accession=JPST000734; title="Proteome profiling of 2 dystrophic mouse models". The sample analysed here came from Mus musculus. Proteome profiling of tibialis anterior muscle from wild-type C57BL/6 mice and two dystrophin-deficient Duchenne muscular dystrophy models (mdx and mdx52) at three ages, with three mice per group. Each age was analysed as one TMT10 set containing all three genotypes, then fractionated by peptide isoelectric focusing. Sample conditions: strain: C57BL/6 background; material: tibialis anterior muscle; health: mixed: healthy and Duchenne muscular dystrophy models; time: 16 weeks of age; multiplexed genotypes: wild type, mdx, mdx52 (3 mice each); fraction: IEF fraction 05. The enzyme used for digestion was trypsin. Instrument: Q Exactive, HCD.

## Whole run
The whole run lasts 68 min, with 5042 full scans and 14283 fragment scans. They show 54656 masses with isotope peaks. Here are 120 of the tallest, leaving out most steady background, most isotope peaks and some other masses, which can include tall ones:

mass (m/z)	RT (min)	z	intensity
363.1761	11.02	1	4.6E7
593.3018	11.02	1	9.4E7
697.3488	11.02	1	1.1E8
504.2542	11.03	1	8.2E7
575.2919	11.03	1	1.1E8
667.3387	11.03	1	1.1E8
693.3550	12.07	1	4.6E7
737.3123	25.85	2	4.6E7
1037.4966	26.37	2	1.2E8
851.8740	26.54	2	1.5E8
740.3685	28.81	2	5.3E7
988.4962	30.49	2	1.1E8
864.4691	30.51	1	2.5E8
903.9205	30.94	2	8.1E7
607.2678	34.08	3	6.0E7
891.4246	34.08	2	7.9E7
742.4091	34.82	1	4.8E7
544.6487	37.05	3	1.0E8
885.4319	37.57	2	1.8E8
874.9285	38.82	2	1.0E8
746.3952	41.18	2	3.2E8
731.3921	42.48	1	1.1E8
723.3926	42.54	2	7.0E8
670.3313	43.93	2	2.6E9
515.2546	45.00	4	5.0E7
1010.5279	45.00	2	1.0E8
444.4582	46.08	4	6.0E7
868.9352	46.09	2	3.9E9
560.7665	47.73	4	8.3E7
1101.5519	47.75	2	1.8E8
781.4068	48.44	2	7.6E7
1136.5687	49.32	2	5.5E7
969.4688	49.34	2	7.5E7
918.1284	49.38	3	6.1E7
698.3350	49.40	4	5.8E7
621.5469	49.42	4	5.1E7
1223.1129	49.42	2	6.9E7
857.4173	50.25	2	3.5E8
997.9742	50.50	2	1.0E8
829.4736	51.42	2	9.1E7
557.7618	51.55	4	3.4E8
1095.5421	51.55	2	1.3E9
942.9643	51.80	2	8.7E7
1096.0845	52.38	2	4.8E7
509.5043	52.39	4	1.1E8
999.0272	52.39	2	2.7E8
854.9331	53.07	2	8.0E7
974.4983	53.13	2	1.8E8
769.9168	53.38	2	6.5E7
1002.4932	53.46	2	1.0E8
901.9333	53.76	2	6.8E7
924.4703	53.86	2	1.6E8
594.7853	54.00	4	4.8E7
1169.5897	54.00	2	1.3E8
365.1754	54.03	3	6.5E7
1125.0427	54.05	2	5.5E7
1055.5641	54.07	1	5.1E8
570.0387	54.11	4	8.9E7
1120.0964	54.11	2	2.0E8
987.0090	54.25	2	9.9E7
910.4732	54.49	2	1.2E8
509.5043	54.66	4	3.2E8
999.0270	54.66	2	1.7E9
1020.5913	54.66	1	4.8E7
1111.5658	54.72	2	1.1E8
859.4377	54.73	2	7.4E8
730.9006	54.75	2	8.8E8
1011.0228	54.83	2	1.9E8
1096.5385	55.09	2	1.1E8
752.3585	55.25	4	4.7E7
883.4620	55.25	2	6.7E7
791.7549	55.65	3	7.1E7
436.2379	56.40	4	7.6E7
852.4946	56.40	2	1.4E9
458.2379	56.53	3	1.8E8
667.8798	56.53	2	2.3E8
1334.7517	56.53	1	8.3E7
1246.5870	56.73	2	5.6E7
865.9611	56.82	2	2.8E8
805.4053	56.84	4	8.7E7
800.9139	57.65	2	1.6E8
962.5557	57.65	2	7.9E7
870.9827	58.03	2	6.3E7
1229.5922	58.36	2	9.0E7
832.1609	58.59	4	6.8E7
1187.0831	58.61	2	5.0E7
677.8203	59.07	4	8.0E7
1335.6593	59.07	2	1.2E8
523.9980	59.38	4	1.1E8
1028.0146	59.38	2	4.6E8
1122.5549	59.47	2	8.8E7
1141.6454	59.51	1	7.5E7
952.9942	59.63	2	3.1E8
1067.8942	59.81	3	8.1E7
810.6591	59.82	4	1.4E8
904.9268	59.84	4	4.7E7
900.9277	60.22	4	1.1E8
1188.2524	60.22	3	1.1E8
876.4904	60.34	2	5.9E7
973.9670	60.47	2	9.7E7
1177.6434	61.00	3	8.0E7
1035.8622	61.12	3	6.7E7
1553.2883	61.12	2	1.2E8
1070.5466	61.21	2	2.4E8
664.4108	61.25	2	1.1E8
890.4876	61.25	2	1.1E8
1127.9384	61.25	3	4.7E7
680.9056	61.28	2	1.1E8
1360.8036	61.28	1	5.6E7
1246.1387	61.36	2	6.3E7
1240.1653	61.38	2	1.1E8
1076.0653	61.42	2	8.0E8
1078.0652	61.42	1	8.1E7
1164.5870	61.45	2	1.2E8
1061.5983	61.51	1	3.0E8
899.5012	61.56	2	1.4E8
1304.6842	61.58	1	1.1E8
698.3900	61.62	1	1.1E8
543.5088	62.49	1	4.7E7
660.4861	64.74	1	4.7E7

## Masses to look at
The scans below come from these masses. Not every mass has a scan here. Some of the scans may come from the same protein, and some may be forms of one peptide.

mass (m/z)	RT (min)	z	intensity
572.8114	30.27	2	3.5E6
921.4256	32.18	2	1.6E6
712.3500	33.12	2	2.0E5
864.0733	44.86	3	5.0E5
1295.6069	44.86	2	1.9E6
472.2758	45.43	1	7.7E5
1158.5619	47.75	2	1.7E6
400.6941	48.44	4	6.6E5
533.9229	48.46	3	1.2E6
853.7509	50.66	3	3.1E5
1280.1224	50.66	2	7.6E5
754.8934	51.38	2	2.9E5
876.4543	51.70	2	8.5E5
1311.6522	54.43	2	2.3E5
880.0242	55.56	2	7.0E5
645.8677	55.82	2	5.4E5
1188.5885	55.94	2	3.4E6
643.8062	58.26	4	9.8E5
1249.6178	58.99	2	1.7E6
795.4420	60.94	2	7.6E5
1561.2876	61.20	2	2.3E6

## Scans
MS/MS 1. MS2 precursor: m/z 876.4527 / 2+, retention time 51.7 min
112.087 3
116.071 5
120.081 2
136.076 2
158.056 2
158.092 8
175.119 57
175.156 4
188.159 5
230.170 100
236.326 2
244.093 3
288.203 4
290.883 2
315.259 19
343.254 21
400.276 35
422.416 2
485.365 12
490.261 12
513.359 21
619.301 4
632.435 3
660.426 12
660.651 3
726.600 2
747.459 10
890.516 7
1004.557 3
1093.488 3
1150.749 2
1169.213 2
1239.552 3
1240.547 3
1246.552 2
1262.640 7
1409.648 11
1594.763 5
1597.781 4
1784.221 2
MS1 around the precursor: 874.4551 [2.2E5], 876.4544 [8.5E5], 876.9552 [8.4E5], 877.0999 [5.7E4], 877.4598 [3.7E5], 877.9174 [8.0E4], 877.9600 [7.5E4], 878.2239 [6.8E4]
Assignment: (+229.16)-IGIFSE(+14.02)NEEVTDR
How sure: 0.90
Source protein: Sarcoplasmic/endoplasmic reticulum calcium ATPase 1 (Atp2a1, Q8R429)
Marked peaks: 175.119: y1+, 490.261: y4+, 619.301: y5+, 1239.552: y10+, 1409.648: y12+, 343.254: b1+, 400.276: b2+, 513.359: b3+, 660.426: b4+, 747.459: b5+, 890.516: b6+, 1004.557: b7+, 1262.640: b9+, 158.092: y1-NH3+, 315.259: a1+, 485.365: a3+, 632.435: a4+, 244.093: internal NE, 112.087: imm(R-NH3), 120.081: imm(F), 230.170: whole tag, 1240.547: y10+ iso1

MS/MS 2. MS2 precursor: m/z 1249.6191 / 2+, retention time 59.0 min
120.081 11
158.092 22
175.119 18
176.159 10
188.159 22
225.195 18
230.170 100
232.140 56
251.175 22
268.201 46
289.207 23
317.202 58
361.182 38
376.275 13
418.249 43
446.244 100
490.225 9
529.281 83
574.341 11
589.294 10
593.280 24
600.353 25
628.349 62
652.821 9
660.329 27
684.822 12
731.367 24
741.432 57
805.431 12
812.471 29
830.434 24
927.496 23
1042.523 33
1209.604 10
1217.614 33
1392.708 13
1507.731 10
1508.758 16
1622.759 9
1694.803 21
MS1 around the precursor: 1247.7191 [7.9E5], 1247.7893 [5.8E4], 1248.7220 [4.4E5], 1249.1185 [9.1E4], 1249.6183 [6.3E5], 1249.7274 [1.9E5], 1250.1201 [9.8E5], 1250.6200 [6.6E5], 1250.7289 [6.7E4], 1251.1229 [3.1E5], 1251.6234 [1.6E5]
Assignment: (+229.16)-SEM(+15.99)VLADDNFSTIVAAVEEGR
How sure: 0.99
Source protein: Sarcoplasmic/endoplasmic reticulum calcium ATPase 1 (Atp2a1, Q8R429) (or a close relative)
Marked peaks: 175.119: y1+, 232.140: y2+, 361.182: y3+, 490.225: y4+, 589.294: y5+, 660.329: y6+, 731.367: y7+, 830.434: y8+, 1392.708: y13+, 1507.731: y14+, 1622.759: y15+, 317.202: b1+, 446.244: b2+, 593.280: b3+, 805.431: b5+, 158.092: y1-NH3+, 529.281: b3-CH4SO+, 628.349: b4-CH4SO+, 741.432: b5-CH4SO+, 812.471: b6-CH4SO+, 927.496: b7-CH4SO+, 1042.523: b8-CH4SO+, 289.207: a1+, 418.249: a2+, 1217.614: prec-CH4SO++, 120.081: imm(F), 230.170: whole tag

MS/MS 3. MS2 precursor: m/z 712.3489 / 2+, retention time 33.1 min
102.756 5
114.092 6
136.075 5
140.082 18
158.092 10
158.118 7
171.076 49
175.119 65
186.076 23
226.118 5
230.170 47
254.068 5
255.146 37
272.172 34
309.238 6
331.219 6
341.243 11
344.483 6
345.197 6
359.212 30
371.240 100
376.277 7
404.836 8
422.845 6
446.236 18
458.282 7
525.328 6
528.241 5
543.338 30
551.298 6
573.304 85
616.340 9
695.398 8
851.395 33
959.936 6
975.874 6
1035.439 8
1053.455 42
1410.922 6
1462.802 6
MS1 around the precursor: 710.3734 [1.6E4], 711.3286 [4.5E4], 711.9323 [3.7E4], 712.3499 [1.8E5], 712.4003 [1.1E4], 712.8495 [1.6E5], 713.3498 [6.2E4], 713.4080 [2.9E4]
Assignment: (+229.16)-EVDYDSDVPR
How sure: 0.99
Source protein: GTP-binding protein 2 (Gtpbp2, Q3UJK4)
Marked peaks: 175.119: y1+, 272.172: y2+, 371.240: y3+, 359.212: b1+, 458.282: b2+, 573.304: b3+, 851.395: b5+, 1053.455: b7+, 158.092: y1-NH3+, 255.146: y2-NH3+, 1035.439: b7-H2O+, 331.219: a1+, 136.075: imm(Y), 230.170: whole tag

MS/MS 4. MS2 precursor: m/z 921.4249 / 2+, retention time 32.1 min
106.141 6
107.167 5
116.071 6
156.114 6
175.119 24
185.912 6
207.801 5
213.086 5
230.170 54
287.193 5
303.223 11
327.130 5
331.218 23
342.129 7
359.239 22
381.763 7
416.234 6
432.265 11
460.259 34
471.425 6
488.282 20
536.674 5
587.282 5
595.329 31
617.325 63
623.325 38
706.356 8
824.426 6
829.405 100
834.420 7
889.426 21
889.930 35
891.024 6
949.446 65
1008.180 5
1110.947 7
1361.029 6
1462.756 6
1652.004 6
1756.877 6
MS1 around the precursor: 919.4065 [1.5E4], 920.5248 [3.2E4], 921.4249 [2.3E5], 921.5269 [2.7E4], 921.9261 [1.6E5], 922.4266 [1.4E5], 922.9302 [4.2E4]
Assignment: (+229.16)-TEYM(+15.99)QDPDEEALR
How sure: 0.99
Source protein: LIM domain-binding protein 3 (Ldb3, Q9JKS4)
Marked peaks: 175.119: y1+, 359.239: y3+, 488.282: y4+, 617.325: y5+, 829.405: y7+, 331.218: b1+, 460.259: b2+, 623.325: b3+, 706.356: b4-CH4SO+, 834.420: b5-CH4SO+, 949.446: b6-CH4SO+, 303.223: a1+, 432.265: a2+, 595.329: a3+, 889.426: prec-CH4SO++, 213.086: internal DP, 342.129: internal PDE, 230.170: whole tag, 889.930: prec-CH4SO++ iso1

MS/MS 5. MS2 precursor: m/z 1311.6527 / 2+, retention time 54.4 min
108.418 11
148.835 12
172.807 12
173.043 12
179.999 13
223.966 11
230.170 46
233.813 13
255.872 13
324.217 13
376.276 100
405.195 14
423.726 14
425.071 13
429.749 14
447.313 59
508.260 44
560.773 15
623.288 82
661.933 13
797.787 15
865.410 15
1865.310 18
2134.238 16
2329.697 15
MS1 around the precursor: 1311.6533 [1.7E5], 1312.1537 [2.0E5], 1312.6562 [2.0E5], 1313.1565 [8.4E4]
Assignment: (+229.16)-YDDIEETNYFQQASELAK(+229.16)
How sure: 0.90
Source protein: NADH-ubiquinone oxidoreductase 75 kDa subunit, mitochondrial (Ndufs1, Q91VD9)
Marked peaks: 376.276: y1+, 447.313: y2+, 508.260: b2+, 623.288: b3+, 865.410: b5+, 230.170: whole tag

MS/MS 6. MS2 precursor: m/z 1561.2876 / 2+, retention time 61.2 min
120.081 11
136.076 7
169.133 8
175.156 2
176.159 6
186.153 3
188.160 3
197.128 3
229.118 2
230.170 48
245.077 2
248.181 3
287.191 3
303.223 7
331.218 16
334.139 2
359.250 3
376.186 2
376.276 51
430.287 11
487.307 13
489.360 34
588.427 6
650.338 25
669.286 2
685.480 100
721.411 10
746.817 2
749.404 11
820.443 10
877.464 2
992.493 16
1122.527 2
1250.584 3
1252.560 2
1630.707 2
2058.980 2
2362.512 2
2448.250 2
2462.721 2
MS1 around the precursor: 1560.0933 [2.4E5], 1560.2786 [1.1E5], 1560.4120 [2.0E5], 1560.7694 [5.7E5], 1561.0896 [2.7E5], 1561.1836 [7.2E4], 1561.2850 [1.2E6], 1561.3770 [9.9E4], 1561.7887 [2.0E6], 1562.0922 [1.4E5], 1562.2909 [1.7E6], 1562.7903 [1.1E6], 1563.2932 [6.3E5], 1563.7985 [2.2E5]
Assignment: (+229.16)-TVGM(+31.99)VAGDEESYEVFADLFDPVIK(+229.16)
How sure: 0.90
Source protein: Creatine kinase S-type, mitochondrial (Ckmt2, Q6P8J7)
Marked peaks: 376.276: y1+, 489.360: y2+, 588.427: y3+, 685.480: y4+, 331.218: b1+, 430.287: b2+, 487.307: b3+, 650.338: b4+, 749.404: b5+, 820.443: b6+, 877.464: b7+, 992.493: b8+, 1250.584: b10+, 359.250: y1-NH3+, 303.223: a1+, 721.411: a5+, 169.133: internal PV-CO, 197.128: internal PV, 229.118: internal EV, 245.077: internal DE, 334.139: internal FAD, 376.186: internal EVF, 120.081: imm(F), 136.076: imm(Y), 230.170: whole tag

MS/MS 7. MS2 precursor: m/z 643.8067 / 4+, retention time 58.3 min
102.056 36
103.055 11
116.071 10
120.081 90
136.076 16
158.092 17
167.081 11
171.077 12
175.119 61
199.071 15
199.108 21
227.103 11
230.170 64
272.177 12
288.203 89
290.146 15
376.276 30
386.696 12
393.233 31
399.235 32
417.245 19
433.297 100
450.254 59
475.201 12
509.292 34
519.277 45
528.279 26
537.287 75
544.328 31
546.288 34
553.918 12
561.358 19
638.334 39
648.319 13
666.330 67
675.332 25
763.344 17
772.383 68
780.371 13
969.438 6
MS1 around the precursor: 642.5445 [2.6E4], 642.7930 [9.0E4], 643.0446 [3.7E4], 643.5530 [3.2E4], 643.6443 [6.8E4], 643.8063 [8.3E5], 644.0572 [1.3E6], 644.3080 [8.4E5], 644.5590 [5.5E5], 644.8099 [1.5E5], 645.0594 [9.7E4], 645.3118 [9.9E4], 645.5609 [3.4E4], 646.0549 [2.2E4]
Assignment: none found

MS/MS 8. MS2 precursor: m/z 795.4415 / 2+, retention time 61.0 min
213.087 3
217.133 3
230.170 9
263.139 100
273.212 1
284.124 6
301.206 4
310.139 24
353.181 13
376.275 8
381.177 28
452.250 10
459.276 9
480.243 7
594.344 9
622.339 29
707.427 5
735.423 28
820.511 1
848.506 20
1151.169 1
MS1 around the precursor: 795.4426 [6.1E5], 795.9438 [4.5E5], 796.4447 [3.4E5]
Assignment: (+229.16)-ATGYILPPDAVPF
How sure: 0.99
Source protein: Nebulin (Neb, A0A571BF58)
Marked peaks: 263.139: y2+, 301.206: b1+, 459.276: b3+, 622.339: b4+, 735.423: b5+, 848.506: b6+, 273.212: a1+, 594.344: a4+, 707.427: a5+, 820.511: a6+, 213.087: internal PD, 284.124: internal PDA, 310.139: internal PPD, 381.177: internal PPDA, 480.243: internal PPDAV, 230.170: whole tag

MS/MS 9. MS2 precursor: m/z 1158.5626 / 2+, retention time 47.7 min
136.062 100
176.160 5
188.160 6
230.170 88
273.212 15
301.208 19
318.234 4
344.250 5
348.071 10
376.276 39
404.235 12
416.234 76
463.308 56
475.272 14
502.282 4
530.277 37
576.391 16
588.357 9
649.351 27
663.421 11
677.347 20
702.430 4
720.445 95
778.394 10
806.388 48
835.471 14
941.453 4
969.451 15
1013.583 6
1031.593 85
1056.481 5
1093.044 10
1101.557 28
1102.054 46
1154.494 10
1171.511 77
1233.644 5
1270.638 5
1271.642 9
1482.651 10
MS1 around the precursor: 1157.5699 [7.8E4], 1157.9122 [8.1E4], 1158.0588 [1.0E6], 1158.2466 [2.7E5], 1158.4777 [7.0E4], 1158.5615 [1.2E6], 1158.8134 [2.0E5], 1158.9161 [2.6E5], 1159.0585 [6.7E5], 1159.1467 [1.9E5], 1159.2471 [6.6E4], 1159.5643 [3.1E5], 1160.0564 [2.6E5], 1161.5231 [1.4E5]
Assignment: (+229.16)-ADNFEYSDPVDGSISK(+229.16)N
How sure: 0.90
Source protein: Phosphoglucomutase-1 (Pgm1, Q9D0F9)
Marked peaks: 301.208: b1+, 416.234: b2+, 530.277: b3+, 677.347: b4+, 806.388: b5+, 969.451: b6+, 1056.481: b7+, 1171.511: b8+, 1482.651: b11+, 1154.494: b8-NH3+, 273.212: a1+, 502.282: a3+, 649.351: a4+, 778.394: a5+, 941.453: a6+, 230.170: whole tag

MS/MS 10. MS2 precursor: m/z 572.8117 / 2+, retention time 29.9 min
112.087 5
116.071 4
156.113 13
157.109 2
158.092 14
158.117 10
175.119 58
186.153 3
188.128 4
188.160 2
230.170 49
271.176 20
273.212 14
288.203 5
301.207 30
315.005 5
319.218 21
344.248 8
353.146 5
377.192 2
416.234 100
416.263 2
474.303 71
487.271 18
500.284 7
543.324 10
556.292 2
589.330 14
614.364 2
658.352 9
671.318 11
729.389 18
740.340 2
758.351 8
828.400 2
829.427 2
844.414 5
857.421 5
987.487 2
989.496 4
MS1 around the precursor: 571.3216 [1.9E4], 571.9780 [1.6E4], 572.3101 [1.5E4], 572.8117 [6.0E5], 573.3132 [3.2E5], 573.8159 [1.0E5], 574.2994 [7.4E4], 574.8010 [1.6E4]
Assignment: (+229.16)-ADLESPQR
How sure: 0.65
Alternatives: none of these (prob. 0.35)
Source protein: Krueppel-like factor 13 (Klf13, Q9JJZ6), if the peptide is right
Marked peaks: 175.119: y1+, 729.389: y6+, 844.414: y7+, 301.207: b1+, 416.234: b2+, 157.109: y1-H2O+, 158.092: y1-NH3+, 273.212: a1+, 112.087: imm(R-NH3), 230.170: whole tag

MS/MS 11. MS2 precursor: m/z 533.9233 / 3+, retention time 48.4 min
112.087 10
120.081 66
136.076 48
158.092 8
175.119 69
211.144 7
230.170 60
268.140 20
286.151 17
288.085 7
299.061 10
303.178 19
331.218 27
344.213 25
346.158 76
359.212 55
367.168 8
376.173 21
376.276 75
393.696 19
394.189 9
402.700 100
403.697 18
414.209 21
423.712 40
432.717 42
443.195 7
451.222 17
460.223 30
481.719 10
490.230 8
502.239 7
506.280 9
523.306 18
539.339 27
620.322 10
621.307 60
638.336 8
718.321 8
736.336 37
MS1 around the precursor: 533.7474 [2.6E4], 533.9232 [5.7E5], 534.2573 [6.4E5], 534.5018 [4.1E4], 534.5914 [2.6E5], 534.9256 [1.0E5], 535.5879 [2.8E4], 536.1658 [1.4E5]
Assignment: (+229.16)-EFDDLPLAEQR plus a calcium ion in place of two protons (+37.947 Da), site not determined
How sure: 0.90
Source protein: Sarcoplasmic/endoplasmic reticulum calcium ATPase 1 (Atp2a1, Q8R429)
Marked peaks: 175.119: y1+, 303.178: y2+, 376.173: y6++, 432.717: y7++, 490.230: y8++, 359.212: b1+, 506.280: b2+, 621.307: b3+, 736.336: b4+, 158.092: y1-NH3+, 286.151: y2-NH3+, 367.168: y6-H2O++, 423.712: y7-H2O++, 481.719: y8-NH3++, 718.321: b4-H2O+, 331.218: a1+, 211.144: internal LP, 112.087: imm(R-NH3), 120.081: imm(F), 230.170: whole tag

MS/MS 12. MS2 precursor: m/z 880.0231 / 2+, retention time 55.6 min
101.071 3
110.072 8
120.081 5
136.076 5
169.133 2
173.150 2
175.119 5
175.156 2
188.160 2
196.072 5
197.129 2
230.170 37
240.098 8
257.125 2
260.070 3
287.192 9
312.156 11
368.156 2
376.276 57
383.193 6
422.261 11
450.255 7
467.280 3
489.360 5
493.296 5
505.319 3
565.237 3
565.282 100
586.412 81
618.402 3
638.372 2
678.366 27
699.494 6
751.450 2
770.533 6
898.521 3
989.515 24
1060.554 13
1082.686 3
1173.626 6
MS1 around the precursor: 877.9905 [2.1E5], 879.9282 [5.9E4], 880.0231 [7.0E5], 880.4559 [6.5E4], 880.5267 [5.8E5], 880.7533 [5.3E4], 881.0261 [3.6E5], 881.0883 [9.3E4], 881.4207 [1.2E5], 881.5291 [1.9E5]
Assignment: (+229.16)-GYDLPVDAIPIK(+229.16)
How sure: 0.99
Source protein: Nebulin (Neb, A0A571BF58)
Marked peaks: 376.276: y1+, 489.360: y2+, 586.412: y3+, 699.494: y4+, 770.533: y5+, 287.192: b1+, 450.255: b2+, 565.282: b3+, 678.366: b4+, 989.515: b7+, 1060.554: b8+, 1173.626: b9+, 422.261: a2+, 169.133: internal PV-CO, 197.129: internal PV, 312.156: internal PVD, 383.193: internal PVDA, 136.076: imm(Y), 230.170: whole tag

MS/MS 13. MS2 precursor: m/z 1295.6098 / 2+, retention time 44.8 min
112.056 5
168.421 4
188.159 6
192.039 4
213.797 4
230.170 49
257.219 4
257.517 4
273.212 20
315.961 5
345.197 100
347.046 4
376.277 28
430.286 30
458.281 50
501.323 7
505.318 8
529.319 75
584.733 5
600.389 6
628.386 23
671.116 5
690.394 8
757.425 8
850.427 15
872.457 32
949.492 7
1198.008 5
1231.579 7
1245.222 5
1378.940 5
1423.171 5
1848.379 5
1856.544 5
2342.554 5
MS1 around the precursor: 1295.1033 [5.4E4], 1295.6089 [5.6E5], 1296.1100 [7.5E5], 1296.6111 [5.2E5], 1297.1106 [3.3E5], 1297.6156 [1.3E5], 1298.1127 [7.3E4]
Assignment: (+229.16)-DLAVEDTEEYSC(+57.02)VC(+57.02)GQEK(+229.16)
How sure: 0.99
Source protein: Obscurin (Obscn, A2AAJ9)
Marked peaks: 376.277: y1+, 505.318: y2+, 690.394: y4+, 850.427: y5+, 949.492: y6+, 345.197: b1+, 458.281: b2+, 529.319: b3+, 628.386: b4+, 757.425: b5+, 872.457: b6+, 1231.579: b9+, 430.286: a2+, 501.323: a3+, 600.389: a4+, 230.170: whole tag

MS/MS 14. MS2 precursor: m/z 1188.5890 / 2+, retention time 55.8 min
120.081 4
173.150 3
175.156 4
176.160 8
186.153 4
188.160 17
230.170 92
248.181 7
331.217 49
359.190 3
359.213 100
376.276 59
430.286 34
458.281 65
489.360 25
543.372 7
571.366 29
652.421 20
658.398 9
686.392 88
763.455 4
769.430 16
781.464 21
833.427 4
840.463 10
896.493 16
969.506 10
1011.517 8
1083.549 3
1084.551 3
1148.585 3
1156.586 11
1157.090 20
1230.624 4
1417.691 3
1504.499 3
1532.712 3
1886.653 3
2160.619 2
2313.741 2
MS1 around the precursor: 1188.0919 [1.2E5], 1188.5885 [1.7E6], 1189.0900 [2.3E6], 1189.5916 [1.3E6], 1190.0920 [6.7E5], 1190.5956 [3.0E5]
Assignment: (+229.16)-EVLDM(+15.99)AENAFDDEYLK(+229.16)
How sure: 0.99
Source protein: Ecto-ADP-ribosyltransferase 3 (Art3, Q8R2G4)
Marked peaks: 376.276: y1+, 489.360: y2+, 652.421: y3+, 781.464: y4+, 896.493: y5+, 1011.517: y6+, 359.213: b1+, 458.281: b2+, 571.366: b3+, 686.392: b4+, 833.427: b5+, 763.455: y4-H2O+, 769.430: b5-CH4SO+, 840.463: b6-CH4SO+, 969.506: b7-CH4SO+, 1083.549: b8-CH4SO+, 331.217: a1+, 430.286: a2+, 543.372: a3+, 658.398: a4+, 1156.586: prec-CH4SO++, 120.081: imm(F), 230.170: whole tag, 1084.551: b8-CH4SO+ iso1, 1157.090: prec-CH4SO++ iso1

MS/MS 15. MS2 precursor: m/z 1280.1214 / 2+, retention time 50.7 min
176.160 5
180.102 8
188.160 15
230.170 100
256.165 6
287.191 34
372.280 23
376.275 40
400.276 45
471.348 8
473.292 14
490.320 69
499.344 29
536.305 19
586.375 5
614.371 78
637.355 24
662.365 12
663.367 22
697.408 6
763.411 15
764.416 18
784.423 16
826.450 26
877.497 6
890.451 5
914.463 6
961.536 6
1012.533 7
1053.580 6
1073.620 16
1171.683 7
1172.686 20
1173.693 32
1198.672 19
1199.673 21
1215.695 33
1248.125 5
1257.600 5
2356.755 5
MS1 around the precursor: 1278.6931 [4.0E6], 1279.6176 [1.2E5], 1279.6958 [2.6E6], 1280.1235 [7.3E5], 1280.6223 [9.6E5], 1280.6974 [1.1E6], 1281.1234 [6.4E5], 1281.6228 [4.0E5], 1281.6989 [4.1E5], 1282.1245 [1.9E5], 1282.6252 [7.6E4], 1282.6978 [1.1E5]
Assignment: (+229.16)-GLVDM(+15.99)EVQADEDVEFTC(+57.02)K(+229.16)
How sure: 0.99
Source protein: Obscurin (Obscn, A2AAJ9)
Marked peaks: 376.275: y1+, 536.305: y2+, 637.355: y3+, 784.423: y4+, 1012.533: y6+, 287.191: b1+, 400.276: b2+, 499.344: b3+, 614.371: b4+, 890.451: b6+, 697.408: b5-CH4SO+, 826.450: b6-CH4SO+, 1053.580: b8-CH4SO+, 372.280: a2+, 471.348: a3+, 586.375: a4+, 1248.125: prec-CH4SO++, 230.170: whole tag

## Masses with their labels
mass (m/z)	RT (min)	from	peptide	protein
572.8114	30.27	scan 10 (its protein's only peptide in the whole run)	(+229.16)-ADLESPQR (uncertain)	Klf13, if the peptide is right (rests on one peptide)
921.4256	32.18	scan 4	(+229.16)-TEYM(+15.99)QDPDEEALR	Ldb3
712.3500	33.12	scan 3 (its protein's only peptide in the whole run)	(+229.16)-EVDYDSDVPR	Gtpbp2 (rests on one peptide)
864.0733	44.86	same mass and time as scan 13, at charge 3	(+229.16)-DLAVEDTEEYSC(+57.02)VC(+57.02)GQEK(+229.16)	Obscn
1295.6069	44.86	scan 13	(+229.16)-DLAVEDTEEYSC(+57.02)VC(+57.02)GQEK(+229.16)	Obscn
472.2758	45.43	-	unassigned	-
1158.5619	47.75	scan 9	(+229.16)-ADNFEYSDPVDGSISK(+229.16)N	Pgm1
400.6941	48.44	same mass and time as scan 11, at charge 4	(+229.16)-EFDDLPLAEQR and a calcium ion in place of two protons (+37.947 Da), position not fixed by the fragments	Atp2a1
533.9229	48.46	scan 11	(+229.16)-EFDDLPLAEQR, carrying a calcium ion in place of two protons (+37.947 Da) at an undetermined site	Atp2a1
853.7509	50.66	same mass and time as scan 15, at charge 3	(+229.16)-GLVDM(+15.99)EVQADEDVEFTC(+57.02)K(+229.16)	Obscn
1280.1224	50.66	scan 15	(+229.16)-GLVDM(+15.99)EVQADEDVEFTC(+57.02)K(+229.16)	Obscn
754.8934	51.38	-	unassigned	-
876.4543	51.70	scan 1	(+229.16)-IGIFSE(+14.02)NEEVTDR	Atp2a1
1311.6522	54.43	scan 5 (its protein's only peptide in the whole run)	(+229.16)-YDDIEETNYFQQASELAK(+229.16)	Ndufs1 (rests on one peptide)
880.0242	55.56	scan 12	(+229.16)-GYDLPVDAIPIK(+229.16)	Neb
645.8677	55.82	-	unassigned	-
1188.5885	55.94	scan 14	(+229.16)-EVLDM(+15.99)AENAFDDEYLK(+229.16)	Art3
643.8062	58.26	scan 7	unassigned	-
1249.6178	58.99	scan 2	(+229.16)-SEM(+15.99)VLADDNFSTIVAAVEEGR	Atp2a1 (or a close relative)
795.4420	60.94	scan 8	(+229.16)-ATGYILPPDAVPF	Neb
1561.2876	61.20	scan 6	(+229.16)-TVGM(+31.99)VAGDEESYEVFADLFDPVIK(+229.16)	Ckmt2

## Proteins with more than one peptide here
- Scans 1, 2 and 11: 3 peptides of Sarcoplasmic/endoplasmic reticulum calcium ATPase 1 (Atp2a1, Q8R429). These scans cover residues 639-651, 657-667 and 731-751 of its 994 residues. 1 of the peptides could also come from a close relative.
- Scans 8 and 12: 2 peptides of Nebulin (Neb, A0A571BF58). These scans cover residues 2521-2532 and 4947-4959 of its 7523 residues.
- Scans 13 and 15: 2 peptides of Obscurin (Obscn, A2AAJ9). These scans cover residues 4718-4735 and 5109-5126 of its 8886 residues.